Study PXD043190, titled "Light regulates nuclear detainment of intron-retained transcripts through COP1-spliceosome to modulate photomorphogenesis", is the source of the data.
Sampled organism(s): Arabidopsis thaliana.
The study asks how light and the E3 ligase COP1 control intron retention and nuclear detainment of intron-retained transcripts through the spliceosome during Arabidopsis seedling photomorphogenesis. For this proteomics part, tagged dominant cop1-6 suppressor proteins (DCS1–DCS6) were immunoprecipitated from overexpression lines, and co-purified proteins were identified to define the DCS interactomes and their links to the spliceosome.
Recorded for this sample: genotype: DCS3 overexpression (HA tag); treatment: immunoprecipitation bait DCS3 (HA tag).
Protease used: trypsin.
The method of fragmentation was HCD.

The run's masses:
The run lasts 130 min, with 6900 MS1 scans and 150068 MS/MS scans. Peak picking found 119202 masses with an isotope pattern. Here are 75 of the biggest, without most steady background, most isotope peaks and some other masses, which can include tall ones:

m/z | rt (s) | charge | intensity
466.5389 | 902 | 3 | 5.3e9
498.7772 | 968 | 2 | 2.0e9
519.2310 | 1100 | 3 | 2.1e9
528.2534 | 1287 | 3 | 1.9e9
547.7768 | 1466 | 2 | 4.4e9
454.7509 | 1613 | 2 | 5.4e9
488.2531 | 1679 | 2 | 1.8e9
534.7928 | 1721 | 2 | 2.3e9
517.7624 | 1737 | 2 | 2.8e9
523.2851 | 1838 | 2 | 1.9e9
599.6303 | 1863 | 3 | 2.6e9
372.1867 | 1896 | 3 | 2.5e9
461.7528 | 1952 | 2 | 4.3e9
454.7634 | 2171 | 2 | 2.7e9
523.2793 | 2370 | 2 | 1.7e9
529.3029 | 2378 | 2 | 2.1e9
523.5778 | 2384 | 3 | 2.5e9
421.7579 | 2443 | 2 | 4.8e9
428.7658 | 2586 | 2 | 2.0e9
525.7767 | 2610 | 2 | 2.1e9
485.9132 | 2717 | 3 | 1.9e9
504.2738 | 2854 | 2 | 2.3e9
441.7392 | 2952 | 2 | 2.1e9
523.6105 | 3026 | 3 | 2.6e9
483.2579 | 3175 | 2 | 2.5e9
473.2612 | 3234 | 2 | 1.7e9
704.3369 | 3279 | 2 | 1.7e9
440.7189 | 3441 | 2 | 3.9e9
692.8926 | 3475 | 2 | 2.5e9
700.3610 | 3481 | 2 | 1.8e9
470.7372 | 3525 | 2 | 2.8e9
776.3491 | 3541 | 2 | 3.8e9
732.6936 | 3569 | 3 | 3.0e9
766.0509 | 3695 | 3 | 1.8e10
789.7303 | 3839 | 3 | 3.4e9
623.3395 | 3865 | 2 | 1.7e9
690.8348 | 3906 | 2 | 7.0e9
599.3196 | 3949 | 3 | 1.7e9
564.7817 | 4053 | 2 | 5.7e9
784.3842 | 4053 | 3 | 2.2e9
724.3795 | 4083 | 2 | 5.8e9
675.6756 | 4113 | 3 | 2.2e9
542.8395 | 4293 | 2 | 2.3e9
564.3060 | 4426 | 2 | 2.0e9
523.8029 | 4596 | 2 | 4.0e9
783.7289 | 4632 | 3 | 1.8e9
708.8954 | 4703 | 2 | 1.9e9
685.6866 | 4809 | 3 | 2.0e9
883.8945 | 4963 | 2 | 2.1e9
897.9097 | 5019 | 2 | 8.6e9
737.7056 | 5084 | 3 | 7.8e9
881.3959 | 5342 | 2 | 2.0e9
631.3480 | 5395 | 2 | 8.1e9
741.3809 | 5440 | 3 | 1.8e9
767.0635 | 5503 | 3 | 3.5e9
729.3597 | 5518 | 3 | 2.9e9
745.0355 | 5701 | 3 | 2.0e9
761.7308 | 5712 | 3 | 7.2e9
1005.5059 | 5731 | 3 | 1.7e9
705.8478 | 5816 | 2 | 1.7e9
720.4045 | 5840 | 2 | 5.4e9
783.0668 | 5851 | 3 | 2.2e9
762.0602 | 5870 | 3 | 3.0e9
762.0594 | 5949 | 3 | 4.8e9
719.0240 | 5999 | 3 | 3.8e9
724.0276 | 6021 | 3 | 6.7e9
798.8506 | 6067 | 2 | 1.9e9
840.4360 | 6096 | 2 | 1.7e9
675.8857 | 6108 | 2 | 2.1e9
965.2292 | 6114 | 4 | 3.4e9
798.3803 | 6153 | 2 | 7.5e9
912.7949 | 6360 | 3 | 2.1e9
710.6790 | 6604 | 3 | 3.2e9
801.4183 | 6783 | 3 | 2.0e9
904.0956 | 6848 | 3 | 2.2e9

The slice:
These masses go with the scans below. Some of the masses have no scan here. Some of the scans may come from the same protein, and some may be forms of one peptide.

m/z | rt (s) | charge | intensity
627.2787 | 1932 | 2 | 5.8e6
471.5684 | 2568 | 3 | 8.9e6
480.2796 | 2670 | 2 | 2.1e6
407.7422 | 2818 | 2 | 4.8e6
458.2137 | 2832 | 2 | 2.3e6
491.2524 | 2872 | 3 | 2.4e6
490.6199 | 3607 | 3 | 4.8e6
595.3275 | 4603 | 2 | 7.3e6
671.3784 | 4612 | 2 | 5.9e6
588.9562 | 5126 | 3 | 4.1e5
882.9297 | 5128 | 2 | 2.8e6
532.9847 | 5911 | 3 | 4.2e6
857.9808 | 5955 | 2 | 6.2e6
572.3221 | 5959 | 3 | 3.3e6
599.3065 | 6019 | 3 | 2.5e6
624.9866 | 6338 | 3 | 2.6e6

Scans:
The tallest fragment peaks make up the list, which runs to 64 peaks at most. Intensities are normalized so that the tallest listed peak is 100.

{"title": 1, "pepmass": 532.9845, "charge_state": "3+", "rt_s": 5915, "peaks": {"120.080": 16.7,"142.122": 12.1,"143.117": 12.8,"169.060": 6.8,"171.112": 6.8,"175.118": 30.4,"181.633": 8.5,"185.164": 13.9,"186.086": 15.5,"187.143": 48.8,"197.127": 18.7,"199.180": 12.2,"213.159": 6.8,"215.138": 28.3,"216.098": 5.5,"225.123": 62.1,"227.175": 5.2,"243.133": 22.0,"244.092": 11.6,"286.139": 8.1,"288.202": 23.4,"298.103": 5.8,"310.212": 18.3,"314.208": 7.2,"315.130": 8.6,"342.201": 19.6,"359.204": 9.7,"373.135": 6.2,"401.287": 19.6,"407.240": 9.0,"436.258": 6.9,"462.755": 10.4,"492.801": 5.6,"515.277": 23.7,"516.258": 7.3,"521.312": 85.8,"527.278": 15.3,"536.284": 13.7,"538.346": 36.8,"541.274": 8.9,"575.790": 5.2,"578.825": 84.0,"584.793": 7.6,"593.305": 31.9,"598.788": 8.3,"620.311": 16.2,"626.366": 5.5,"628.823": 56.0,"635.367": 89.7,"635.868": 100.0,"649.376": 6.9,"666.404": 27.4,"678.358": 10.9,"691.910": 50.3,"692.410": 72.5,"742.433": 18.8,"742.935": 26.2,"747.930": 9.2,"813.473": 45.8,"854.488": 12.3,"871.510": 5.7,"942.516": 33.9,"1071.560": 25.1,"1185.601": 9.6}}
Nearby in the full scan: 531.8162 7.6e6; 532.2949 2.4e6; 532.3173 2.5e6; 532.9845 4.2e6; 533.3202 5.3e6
Possible identities:
* LTILDGISGVIRPSR | very high
Identified fragments: y1 = 175.12; y3 = 359.20; y8 = 871.51; y8²⁺ = 436.26; y9²⁺ = 492.80; y10²⁺ = 521.31; y11²⁺ = 578.83; y12²⁺ = 635.37; y13²⁺ = 691.91; y14²⁺ = 742.43; b2 = 215.14; b8 = 813.47; y8-NH3 = 854.49; y12-H2O²⁺ = 626.37; b2-H2O = 197.13; b3-H2O = 310.21; a2 = 187.14; internal LDG = 286.14; internal ILD = 342.20; y12²⁺ iso1 = 635.87; y13²⁺ iso1 = 692.41; y14²⁺ iso1 = 742.94

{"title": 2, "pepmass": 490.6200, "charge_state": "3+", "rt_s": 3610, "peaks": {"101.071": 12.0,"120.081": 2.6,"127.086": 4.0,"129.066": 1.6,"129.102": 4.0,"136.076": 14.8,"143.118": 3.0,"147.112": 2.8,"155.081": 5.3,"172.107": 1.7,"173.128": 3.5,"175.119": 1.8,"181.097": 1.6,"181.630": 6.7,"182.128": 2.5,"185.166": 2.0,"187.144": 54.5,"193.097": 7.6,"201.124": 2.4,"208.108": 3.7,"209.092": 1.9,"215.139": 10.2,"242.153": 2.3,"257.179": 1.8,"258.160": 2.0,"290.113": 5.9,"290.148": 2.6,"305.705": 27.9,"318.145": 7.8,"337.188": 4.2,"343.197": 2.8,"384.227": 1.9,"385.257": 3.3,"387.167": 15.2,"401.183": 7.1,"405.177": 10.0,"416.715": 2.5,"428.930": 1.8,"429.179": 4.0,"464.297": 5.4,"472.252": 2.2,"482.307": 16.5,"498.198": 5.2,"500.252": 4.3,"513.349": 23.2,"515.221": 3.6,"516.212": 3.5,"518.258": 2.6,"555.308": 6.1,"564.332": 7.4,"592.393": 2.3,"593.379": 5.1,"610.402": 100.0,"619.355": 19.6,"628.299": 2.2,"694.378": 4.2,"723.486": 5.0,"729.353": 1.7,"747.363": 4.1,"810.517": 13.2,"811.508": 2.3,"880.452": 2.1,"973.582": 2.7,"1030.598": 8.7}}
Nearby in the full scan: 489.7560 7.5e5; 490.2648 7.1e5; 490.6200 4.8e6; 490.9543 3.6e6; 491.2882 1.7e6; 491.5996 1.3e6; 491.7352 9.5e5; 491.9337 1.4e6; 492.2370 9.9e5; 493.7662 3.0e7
Possible identities:
* TLQPGYSIPPLRK | very high
Identified fragments: y1 = 147.11; y4 = 513.35; y4²⁺ = 257.18; y5 = 610.40; y5²⁺ = 305.71; y6 = 723.49; y7 = 810.52; y8 = 973.58; y9 = 1030.60; y10²⁺ = 564.33; b2 = 215.14; b3 = 343.20; b7 = 747.36; y1-H2O = 129.10; y5-NH3 = 593.38; y11-H2O²⁺ = 619.36; b7-H2O = 729.35; a2 = 187.14; internal PG-CO = 127.09; internal PG = 155.08; internal SI-CO = 173.13; internal SI = 201.12; internal PGY = 318.15; internal PGYS = 405.18; internal PPLR = 464.30; internal PGYSI = 518.26; Imm-Q = 101.07; Imm-Y = 136.08

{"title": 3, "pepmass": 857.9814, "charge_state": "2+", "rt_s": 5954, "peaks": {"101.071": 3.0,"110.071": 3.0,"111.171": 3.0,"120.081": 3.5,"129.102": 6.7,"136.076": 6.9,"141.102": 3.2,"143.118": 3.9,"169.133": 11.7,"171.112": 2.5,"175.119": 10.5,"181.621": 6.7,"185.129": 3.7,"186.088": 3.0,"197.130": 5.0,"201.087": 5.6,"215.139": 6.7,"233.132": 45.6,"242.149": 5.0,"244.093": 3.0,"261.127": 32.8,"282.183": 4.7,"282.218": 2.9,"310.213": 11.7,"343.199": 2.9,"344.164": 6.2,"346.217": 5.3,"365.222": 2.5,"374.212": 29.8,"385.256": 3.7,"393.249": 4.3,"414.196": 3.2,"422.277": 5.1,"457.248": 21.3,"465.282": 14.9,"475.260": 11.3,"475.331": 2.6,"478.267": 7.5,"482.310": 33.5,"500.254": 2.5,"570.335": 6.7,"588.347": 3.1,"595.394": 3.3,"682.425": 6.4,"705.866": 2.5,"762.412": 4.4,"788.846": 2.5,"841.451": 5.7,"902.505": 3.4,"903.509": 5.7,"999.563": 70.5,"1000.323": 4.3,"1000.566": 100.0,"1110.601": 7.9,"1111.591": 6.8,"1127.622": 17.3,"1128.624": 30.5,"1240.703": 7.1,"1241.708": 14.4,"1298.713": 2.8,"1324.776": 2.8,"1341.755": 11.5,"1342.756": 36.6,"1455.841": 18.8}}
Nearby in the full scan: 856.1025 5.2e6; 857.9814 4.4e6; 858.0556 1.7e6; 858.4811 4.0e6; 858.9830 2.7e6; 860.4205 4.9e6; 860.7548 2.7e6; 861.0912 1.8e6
Possible identities:
* M(ox)IITLQPGYSIPPLR | very high
Identified fragments: y1 = 175.12; y3 = 385.26; y4 = 482.31; y5 = 595.39; y6 = 682.43; y8 = 902.51; y9 = 999.56; y10 = 1127.62; y11 = 1240.70; y12 = 1341.76; b2 = 261.13; b3 = 374.21; b4 = 475.26; b5 = 588.35; y4-NH3 = 465.28; y10-NH3 = 1110.60; b2-CH4SO = 197.13; b3-CH4SO = 310.21; b4-H2O = 457.25; b5-H2O = 570.34; a2 = 233.13; a3 = 346.22; internal IT = 215.14; internal LQ = 242.15; internal TLQ = 343.20; Imm-Q = 101.07; Imm-Y = 136.08

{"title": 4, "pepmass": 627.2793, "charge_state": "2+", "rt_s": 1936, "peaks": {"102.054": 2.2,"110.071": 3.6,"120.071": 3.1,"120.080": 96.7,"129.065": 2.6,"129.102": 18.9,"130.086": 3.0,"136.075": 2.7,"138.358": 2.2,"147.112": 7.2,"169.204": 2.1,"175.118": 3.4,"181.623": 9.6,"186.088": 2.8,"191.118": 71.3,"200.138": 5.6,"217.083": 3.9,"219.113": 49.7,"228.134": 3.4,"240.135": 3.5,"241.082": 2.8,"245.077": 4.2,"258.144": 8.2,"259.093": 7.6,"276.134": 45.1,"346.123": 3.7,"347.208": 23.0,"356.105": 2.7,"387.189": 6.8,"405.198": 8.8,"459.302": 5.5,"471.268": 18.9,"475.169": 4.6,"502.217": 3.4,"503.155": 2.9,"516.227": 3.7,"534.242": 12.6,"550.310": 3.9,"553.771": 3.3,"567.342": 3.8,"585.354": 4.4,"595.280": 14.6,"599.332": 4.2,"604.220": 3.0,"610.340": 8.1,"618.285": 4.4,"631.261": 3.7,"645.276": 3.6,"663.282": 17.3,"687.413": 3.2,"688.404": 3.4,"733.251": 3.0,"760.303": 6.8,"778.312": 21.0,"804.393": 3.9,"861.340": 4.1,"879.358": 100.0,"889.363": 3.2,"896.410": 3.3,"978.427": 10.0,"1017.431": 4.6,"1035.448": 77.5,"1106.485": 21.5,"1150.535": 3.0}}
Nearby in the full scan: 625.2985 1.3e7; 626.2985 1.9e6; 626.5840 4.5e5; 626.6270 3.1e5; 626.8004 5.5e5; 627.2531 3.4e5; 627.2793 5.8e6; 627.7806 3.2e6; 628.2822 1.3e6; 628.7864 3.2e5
Possible identities:
* FAGVTDEEEEK | very high
Identified fragments: y1 = 147.11; y3 = 405.20; y4 = 534.24; y5 = 663.28; y6 = 778.31; y7 = 879.36; y8 = 978.43; y9 = 1035.45; y10 = 1106.49; b2 = 219.11; b3 = 276.13; y1-H2O = 129.10; y1-NH3 = 130.09; y2-H2O = 258.14; y3-H2O = 387.19; y4-H2O = 516.23; y5-H2O = 645.28; y6-H2O = 760.30; y7-H2O = 861.34; y9-H2O = 1017.43; a2 = 191.12; internal AG = 129.07; internal TD = 217.08; internal AGV = 228.13; internal EE-H2O = 241.08; internal DE = 245.08; internal EE = 259.09; internal TDE = 346.12; internal TDEE = 475.17; Imm-E = 102.05; Imm-F = 120.08

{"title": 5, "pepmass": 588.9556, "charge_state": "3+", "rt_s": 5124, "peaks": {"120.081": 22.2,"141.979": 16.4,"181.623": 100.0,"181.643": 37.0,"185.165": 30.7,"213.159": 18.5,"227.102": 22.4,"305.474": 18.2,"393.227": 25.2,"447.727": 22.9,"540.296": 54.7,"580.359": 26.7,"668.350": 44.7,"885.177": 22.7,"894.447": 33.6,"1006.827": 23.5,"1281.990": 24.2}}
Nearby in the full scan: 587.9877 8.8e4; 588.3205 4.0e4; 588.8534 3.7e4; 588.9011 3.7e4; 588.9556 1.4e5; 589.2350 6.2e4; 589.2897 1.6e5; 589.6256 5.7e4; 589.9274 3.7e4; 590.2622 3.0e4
Possible identities:
* LVNSVENDPEQFFAR | high
Identified fragments: y3 = 393.23; y4 = 540.30; y5 = 668.35; y7 = 894.45; y7²⁺ = 447.73; b2 = 213.16; a2 = 185.17; internal PE = 227.10; Imm-F = 120.08

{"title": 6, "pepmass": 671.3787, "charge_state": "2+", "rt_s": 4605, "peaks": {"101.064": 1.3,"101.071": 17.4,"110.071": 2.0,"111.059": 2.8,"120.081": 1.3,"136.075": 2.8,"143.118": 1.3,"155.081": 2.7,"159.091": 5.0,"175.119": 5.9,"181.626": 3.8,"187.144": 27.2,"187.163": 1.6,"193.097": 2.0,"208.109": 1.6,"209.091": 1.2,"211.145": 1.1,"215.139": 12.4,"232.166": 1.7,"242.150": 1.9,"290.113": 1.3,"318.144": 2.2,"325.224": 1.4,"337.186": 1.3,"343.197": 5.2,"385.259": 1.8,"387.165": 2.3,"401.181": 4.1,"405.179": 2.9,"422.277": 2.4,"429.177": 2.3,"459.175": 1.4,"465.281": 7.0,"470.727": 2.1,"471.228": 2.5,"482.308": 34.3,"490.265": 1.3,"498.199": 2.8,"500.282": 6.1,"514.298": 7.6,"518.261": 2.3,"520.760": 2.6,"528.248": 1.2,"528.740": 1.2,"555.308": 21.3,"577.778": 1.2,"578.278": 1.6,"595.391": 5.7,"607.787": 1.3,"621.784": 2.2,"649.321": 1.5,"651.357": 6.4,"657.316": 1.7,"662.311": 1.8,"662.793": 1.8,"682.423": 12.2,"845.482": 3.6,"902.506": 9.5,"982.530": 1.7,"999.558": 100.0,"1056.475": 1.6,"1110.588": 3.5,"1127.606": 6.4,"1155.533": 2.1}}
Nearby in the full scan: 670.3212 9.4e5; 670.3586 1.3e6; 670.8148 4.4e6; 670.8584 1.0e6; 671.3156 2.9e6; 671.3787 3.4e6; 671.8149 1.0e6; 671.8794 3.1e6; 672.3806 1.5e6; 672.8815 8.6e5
Relative to scan 2, this peptide measures about 128.10 Da lighter. Recurring here: scan 2's b2 and b3. Shifted by that mass: that scan's y4 to 385.26 (y3 here), y5 to 482.31 (y4 here), y6 to 595.39 (y5 here), y7 to 682.42 (y6 here), y8 to 845.48 (y7 here).
Possible identities:
* TLQPGYSIPPLR | very high
Identified fragments: y1 = 175.12; y3 = 385.26; y4 = 482.31; y5 = 595.39; y6 = 682.42; y7 = 845.48; y8 = 902.51; y9 = 999.56; y9²⁺ = 500.28; y10 = 1127.61; b2 = 215.14; b3 = 343.20; y4-NH3 = 465.28; y9-NH3 = 982.53; y10-NH3 = 1110.59; y10-H2O²⁺ = 555.31; a2 = 187.14; internal PG = 155.08; internal IP = 211.15; internal LQ = 242.15; internal PGY = 318.14; internal PGYS = 405.18; internal PGYSI = 518.26; Imm-Q = 101.07; Imm-Y = 136.08

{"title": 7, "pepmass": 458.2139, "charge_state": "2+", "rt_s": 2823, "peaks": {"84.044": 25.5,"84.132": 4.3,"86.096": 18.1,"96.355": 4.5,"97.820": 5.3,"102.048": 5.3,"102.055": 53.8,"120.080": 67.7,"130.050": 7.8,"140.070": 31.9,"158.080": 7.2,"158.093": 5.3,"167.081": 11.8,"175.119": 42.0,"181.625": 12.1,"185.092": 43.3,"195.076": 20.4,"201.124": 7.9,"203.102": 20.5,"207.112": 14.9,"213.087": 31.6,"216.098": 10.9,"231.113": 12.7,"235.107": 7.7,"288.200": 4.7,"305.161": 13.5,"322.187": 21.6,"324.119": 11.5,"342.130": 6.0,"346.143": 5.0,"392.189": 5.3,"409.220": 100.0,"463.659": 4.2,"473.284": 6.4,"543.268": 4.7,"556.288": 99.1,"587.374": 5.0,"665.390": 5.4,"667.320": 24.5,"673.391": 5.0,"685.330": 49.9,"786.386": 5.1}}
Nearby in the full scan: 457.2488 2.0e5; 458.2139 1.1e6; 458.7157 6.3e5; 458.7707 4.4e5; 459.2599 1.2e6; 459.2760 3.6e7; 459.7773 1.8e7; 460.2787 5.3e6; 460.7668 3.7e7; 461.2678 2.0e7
Possible identities:
* ETEFSFR | very high
Identified fragments: y1 = 175.12; y2 = 322.19; y3 = 409.22; y4 = 556.29; y5 = 685.33; y6 = 786.39; y1-NH3 = 158.09; y2-NH3 = 305.16; y3-NH3 = 392.19; y5-H2O = 667.32; b2-H2O = 213.09; b3-H2O = 342.13; a1 = 102.06; a2 = 203.10; internal FS-CO = 207.11; internal FS = 235.11; Imm-E-H2O = 84.04; Imm-F = 120.08

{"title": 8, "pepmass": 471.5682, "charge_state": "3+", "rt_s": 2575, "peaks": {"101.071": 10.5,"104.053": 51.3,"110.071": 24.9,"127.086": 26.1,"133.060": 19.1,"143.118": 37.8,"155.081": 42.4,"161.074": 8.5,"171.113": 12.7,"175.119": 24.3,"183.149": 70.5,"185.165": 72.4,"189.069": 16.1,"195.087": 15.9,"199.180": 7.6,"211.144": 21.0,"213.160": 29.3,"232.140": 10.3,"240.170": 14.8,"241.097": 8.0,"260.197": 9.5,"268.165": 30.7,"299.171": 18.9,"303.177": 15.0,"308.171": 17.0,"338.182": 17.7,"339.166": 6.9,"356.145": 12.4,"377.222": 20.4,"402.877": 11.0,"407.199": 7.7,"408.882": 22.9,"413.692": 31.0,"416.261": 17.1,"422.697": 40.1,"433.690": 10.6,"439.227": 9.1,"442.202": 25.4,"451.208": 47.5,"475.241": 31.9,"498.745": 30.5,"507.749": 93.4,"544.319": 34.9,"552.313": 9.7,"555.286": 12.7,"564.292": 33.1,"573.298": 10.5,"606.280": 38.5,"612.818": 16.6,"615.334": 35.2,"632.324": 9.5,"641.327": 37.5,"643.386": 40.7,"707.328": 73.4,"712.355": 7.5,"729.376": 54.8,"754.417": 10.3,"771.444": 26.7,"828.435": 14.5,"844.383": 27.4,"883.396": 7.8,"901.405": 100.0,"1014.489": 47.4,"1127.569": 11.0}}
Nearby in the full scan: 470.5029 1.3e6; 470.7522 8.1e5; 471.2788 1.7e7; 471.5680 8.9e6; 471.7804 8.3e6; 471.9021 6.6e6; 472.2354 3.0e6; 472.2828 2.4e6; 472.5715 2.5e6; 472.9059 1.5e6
Possible identities:
* MGPILGHTMHYR | very high
Identified fragments: y1 = 175.12; y2 = 338.18; y3 = 475.24; y4 = 606.28; y5 = 707.33; y6 = 844.38; y6²⁺ = 422.70; y7 = 901.41; y7²⁺ = 451.21; y8 = 1014.49; y8²⁺ = 507.75; y9 = 1127.57; y9²⁺ = 564.29; y10²⁺ = 612.82; y10³⁺ = 408.88; y11²⁺ = 641.33; b2 = 189.07; y6-H2O²⁺ = 413.69; y7-H2O = 883.40; y7-H2O²⁺ = 442.20; y8-H2O²⁺ = 498.75; y9-H2O²⁺ = 555.29; y11-H2O²⁺ = 632.32; a2 = 161.07; internal GP-CO = 127.09; internal LG-CO = 143.12; internal GP = 155.08; internal LG = 171.11; internal PI-CO = 183.15; internal GH = 195.09; internal PI = 211.14; internal GPI = 268.17; internal LGH = 308.17; Imm-M = 104.05; Imm-H = 110.07

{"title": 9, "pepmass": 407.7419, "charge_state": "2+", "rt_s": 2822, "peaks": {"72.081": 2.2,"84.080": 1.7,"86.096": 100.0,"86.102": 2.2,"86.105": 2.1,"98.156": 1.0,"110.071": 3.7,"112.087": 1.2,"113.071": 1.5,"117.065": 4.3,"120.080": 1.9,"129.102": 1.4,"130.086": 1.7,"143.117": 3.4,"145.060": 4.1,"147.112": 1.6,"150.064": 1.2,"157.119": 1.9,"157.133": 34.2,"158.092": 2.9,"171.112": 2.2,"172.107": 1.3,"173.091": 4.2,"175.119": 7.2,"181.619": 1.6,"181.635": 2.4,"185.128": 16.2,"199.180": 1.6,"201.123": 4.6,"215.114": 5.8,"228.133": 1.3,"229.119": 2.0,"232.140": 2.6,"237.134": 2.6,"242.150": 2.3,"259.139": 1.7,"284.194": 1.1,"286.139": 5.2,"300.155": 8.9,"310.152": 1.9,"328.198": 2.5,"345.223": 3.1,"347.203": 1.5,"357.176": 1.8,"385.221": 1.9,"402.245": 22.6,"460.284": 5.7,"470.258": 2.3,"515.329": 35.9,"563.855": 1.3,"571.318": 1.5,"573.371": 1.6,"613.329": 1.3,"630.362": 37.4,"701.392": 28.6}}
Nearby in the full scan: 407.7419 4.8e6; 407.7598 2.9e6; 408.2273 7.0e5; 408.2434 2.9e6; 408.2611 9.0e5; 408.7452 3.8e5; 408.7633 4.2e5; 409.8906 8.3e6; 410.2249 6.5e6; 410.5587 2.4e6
Possible identities:
* IADLGLGR | very high
Identified fragments: y1 = 175.12; y2 = 232.14; y3 = 345.22; y4 = 402.25; y5 = 515.33; y7 = 701.39; b2 = 185.13; b3 = 300.16; b5 = 470.26; y1-NH3 = 158.09; y2-NH3 = 215.11; y3-NH3 = 328.20; y4-NH3 = 385.22; y6-NH3 = 613.33; a2 = 157.13; internal LG-CO = 143.12; internal LG = 171.11; internal DL-CO = 201.12; internal GLG = 228.13; internal DL = 229.12; internal LGL = 284.19; internal DLG = 286.14; internal ADLG = 357.18; Imm-L/I = 86.10; Imm-R-NH3 = 112.09

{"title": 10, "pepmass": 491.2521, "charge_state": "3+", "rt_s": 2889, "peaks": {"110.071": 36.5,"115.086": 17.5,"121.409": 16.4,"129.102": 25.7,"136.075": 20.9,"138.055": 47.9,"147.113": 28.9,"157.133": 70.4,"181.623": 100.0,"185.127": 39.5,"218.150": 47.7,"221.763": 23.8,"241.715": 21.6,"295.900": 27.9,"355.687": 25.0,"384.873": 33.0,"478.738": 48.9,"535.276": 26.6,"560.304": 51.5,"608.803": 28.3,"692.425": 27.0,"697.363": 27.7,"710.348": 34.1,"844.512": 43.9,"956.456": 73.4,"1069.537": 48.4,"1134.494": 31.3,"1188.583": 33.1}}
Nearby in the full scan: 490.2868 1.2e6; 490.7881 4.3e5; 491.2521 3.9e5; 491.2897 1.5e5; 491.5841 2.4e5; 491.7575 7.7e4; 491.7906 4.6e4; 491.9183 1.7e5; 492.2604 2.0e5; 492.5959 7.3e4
Possible identities:
* LAAM(ox)LGAMHGDGIAK | very high
Identified fragments: y1 = 147.11; y2 = 218.15; y6 = 560.30; y7 = 697.36; y10 = 956.46; y10²⁺ = 478.74; y11 = 1069.54; y11²⁺ = 535.28; y12²⁺ = 608.80; b2 = 185.13; y1-H2O = 129.10; a2 = 157.13; Imm-H = 110.07

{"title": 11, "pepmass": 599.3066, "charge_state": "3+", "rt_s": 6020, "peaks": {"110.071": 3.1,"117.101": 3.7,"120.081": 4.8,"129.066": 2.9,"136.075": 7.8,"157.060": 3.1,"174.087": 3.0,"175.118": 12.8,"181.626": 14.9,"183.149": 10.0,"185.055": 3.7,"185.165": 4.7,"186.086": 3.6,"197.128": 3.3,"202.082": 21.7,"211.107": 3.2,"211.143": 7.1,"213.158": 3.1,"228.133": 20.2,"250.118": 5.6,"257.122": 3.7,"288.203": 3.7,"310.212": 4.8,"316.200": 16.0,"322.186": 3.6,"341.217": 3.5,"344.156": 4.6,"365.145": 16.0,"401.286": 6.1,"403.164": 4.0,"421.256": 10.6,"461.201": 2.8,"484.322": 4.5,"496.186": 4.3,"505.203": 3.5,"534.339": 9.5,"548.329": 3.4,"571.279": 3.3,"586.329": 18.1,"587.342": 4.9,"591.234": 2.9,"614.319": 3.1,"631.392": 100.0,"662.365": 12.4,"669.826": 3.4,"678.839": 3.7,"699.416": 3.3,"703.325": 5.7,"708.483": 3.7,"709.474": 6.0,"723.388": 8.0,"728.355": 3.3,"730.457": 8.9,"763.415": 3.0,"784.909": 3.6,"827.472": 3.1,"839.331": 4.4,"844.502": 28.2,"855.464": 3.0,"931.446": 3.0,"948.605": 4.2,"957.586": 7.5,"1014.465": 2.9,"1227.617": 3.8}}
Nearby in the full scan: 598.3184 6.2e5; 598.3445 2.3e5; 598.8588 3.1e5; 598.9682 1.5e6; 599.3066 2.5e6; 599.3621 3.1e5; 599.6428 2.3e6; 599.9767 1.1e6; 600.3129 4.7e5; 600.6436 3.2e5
Possible identities:
* SNYMSAGQINVPIVFR | very high
Identified fragments: y1 = 175.12; y2 = 322.19; y3 = 421.26; y4 = 534.34; y5 = 631.39; y5²⁺ = 316.20; y6 = 730.46; y7 = 844.50; y8 = 957.59; b2 = 202.08; b3 = 365.15; b4 = 496.19; b8 = 839.33; y7-NH3 = 827.47; b2-NH3 = 185.06; a2 = 174.09; internal AG = 129.07; internal PI-CO = 183.15; internal IV-CO = 185.17; internal GQ = 186.09; internal VP = 197.13; internal PI = 211.14; internal IV = 213.16; internal IN = 228.13; internal AGQ = 257.12; internal VPI = 310.21; internal SAGQ = 344.16; Imm-F = 120.08; Imm-Y = 136.08

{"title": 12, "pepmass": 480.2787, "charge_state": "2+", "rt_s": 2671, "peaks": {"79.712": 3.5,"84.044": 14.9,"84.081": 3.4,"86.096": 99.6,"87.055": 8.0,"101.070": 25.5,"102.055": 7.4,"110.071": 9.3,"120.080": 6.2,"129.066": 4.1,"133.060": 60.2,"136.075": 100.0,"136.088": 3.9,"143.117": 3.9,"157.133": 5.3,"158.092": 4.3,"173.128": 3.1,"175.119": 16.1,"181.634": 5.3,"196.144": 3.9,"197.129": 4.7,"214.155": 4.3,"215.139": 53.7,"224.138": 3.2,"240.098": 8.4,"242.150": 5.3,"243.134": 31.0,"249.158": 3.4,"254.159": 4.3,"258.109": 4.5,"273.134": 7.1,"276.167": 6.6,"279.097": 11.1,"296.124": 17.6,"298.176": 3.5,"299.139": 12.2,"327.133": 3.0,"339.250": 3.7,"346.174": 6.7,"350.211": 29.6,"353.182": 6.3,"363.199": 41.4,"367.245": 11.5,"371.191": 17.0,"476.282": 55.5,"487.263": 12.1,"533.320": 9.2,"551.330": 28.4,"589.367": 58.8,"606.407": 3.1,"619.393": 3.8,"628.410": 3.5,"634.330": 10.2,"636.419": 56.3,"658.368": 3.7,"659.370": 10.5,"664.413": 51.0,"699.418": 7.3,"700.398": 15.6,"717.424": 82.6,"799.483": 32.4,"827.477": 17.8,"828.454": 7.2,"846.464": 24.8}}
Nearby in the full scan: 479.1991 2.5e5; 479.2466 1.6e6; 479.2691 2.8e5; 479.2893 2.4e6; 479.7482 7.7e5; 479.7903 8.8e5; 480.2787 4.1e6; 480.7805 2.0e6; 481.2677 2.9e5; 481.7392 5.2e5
Possible identities:
* LEQLLSTR | very high
Identified fragments: y1 = 175.12; y2 = 276.17; y3 = 363.20; y4 = 476.28; y5 = 589.37; y6 = 717.42; y7 = 846.46; b2 = 243.13; b3 = 371.19; y1-NH3 = 158.09; y3-NH3 = 346.17; y6-H2O = 699.42; y6-NH3 = 700.40; y6-H2O²⁺ = 350.21; y7-H2O = 828.45; b3-H2O = 353.18; a2 = 215.14; internal QL-CO = 214.16; internal EQ-H2O = 240.10; internal QL = 242.15; internal EQ = 258.11; Imm-E-H2O = 84.04; Imm-L/I = 86.10; Imm-Q = 101.07; Imm-E = 102.06

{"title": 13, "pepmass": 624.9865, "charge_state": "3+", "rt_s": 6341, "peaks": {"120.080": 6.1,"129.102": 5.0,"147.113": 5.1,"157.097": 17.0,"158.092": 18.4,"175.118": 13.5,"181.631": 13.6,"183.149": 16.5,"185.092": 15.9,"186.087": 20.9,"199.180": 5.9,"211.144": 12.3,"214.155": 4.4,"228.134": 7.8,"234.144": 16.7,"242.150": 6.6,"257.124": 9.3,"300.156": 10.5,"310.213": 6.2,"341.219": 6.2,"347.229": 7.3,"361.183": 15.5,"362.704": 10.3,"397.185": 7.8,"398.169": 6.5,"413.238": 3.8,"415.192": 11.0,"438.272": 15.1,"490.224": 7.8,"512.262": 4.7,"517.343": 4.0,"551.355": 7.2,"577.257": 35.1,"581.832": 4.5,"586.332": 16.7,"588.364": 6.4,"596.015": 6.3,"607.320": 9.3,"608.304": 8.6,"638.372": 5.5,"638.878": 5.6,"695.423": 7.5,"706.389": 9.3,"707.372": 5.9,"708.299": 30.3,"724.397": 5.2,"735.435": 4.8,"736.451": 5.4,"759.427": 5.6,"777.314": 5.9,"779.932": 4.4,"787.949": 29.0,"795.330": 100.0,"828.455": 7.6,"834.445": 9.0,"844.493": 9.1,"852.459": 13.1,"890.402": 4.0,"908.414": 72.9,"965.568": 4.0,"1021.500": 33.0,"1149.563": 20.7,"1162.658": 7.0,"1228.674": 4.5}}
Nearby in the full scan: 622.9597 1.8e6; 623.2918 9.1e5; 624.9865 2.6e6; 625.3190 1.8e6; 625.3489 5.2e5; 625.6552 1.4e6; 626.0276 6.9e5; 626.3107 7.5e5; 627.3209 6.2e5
Possible identities:
* NAAGTPLVQILSMSEGER | very high
Identified fragments: y1 = 175.12; y3 = 361.18; y4 = 490.22; y5 = 577.26; y6 = 708.30; y7 = 795.33; y7²⁺ = 398.17; y8 = 908.41; y9 = 1021.50; y10 = 1149.56; b2 = 186.09; b3 = 257.12; b5 = 415.19; b8 = 724.40; b9 = 852.46; y7-H2O = 777.31; y8-H2O = 890.40; b5-H2O = 397.19; b7-H2O = 607.32; b7-NH3 = 608.30; b8-H2O = 706.39; b8-NH3 = 707.37; b9-H2O = 834.45; a2 = 158.09; internal PL-CO = 183.15; internal PL = 211.14; internal QI-CO = 214.16; internal VQ = 228.13; internal QI = 242.15; internal PLV = 310.21; internal LVQ = 341.22; internal PLVQ = 438.27; internal PLVQI = 551.36

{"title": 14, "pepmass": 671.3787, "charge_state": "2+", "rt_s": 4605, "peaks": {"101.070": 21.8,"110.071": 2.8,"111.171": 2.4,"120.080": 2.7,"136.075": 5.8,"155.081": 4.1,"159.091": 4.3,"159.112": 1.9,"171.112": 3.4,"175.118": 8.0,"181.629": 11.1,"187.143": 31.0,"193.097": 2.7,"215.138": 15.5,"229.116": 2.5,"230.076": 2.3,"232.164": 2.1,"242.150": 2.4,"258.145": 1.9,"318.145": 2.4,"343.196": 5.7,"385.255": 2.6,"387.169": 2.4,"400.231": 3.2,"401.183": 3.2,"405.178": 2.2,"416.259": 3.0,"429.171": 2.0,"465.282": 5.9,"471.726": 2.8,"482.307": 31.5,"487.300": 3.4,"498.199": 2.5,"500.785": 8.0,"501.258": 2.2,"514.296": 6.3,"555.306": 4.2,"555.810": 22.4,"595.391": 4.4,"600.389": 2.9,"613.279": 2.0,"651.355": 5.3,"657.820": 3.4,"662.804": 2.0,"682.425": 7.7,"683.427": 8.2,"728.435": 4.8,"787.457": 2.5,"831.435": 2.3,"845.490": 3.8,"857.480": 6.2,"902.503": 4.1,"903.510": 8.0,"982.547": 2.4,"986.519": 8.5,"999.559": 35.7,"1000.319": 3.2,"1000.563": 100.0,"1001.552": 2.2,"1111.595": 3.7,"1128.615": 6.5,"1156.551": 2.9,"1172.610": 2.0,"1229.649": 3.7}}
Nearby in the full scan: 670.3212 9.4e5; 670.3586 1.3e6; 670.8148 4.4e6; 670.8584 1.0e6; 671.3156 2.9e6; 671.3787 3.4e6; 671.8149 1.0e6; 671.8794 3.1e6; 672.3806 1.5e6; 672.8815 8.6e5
Same precursor as scan 6 and at about the same time. The peaks in common include that scan's y1, y3, y4, y5, y6, y7, y8 and y9.
Possible identities:
* TLQPGYSIPPLR | very high
Identified fragments: y1 = 175.12; y3 = 385.26; y4 = 482.31; y5 = 595.39; y6 = 682.43; y7 = 845.49; y8 = 902.50; y9 = 999.56; b2 = 215.14; b3 = 343.20; y4-NH3 = 465.28; y10-H2O²⁺ = 555.31; a2 = 187.14; internal PGY = 318.15; internal PGYS = 405.18; Imm-Q = 101.07; Imm-Y = 136.08

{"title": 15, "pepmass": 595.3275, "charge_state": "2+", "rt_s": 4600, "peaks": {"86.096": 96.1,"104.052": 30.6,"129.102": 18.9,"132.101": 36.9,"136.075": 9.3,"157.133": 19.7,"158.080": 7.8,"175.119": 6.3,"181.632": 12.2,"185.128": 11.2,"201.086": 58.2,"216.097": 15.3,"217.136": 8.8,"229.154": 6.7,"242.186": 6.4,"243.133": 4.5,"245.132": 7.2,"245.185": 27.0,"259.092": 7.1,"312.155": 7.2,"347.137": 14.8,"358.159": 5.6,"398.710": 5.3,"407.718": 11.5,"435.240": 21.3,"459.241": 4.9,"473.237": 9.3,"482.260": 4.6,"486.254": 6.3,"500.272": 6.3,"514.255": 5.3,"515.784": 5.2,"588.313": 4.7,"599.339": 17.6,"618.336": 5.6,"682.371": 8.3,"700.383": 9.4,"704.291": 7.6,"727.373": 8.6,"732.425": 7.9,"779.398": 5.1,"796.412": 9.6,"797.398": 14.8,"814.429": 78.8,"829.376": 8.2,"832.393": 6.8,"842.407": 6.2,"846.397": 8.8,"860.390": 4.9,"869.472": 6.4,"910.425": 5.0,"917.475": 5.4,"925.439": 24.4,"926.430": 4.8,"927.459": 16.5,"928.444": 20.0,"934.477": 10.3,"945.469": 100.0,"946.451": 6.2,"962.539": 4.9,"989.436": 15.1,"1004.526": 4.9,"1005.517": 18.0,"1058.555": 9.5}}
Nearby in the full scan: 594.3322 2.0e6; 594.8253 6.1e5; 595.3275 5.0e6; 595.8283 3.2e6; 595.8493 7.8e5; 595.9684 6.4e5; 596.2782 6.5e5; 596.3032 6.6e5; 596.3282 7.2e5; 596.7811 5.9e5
Possible identities:
* LKEEVTNMII | very high
Identified fragments: y1 = 132.10; y2 = 245.19; b2 = 242.19; b4 = 500.27; b5 = 599.34; b6 = 700.38; b7 = 814.43; b7²⁺ = 407.72; b8 = 945.47; b8²⁺ = 473.24; b9 = 1058.56; b4-H2O = 482.26; b6-H2O = 682.37; b7-H2O = 796.41; b7-NH3 = 797.40; b7-H2O²⁺ = 398.71; b8-H2O = 927.46; b8-NH3 = 928.44; a8 = 917.48; internal TN = 216.10; internal MI-CO = 217.14; internal MI = 245.13; internal EE = 259.09; internal TNM = 347.14; internal EEV = 358.16; internal KEEV = 486.25; Imm-L/I = 86.10; Imm-M = 104.05

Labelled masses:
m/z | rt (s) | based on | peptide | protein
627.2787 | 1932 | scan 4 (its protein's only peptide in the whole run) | FAGVTDEEEEK | VTE4 (rests on one peptide)
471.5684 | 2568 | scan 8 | MGPILGHTMHYR | rpl23-A
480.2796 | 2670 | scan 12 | LEQLLSTR | GYRA
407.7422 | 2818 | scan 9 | IADLGLGR | CDKB1-1
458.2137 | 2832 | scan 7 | ETEFSFR | hypothetical protein (A0A178UDG0)
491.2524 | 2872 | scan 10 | LAAM(ox)LGAMHGDGIAK | hypothetical protein (A0A178UDG0)
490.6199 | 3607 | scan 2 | TLQPGYSIPPLRK | rpl23-A
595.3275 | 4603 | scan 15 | LKEEVTNMII | CER2
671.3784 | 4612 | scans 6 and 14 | TLQPGYSIPPLR | rpl23-A
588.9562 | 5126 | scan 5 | LVNSVENDPEQFFAR | ABCG32
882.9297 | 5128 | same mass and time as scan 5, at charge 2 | LVNSVENDPEQFFAR | ABCG32
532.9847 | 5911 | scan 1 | LTILDGISGVIRPSR | ABCG32
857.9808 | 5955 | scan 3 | M(ox)IITLQPGYSIPPLR | rpl23-A
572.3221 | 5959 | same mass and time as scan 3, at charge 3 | M(ox)IITLQPGYSIPPLR | rpl23-A
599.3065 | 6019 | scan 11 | SNYMSAGQINVPIVFR | PDH2
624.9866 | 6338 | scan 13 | NAAGTPLVQILSMSEGER | GYRA

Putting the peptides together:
- Scans 1 and 5: 2 peptides of ABC transporter G family member 32 (ABCG32, O81016). These scans cover residues 71-85 and 148-162 of its 1420 residues.
- Scans 2, 3, 6, 8 and 14: 4 peptides of Large ribosomal subunit protein uL23cz/uL23cy (rpl23-A, P61845). These scans cover residues 62-73 and 75-90 of its 93 residues.
- Scans 7 and 10: 2 peptides of hypothetical protein (AXX17_At5g56720, A0A178UDG0). These scans cover residues 180-194 and 451-457 of its 646 residues.
- Scans 12 and 13: 2 peptides of DNA gyrase subunit A, chloroplastic/mitochondrial (GYRA, Q9CAF6). These scans cover residues 549-556 and 675-692 of its 950 residues.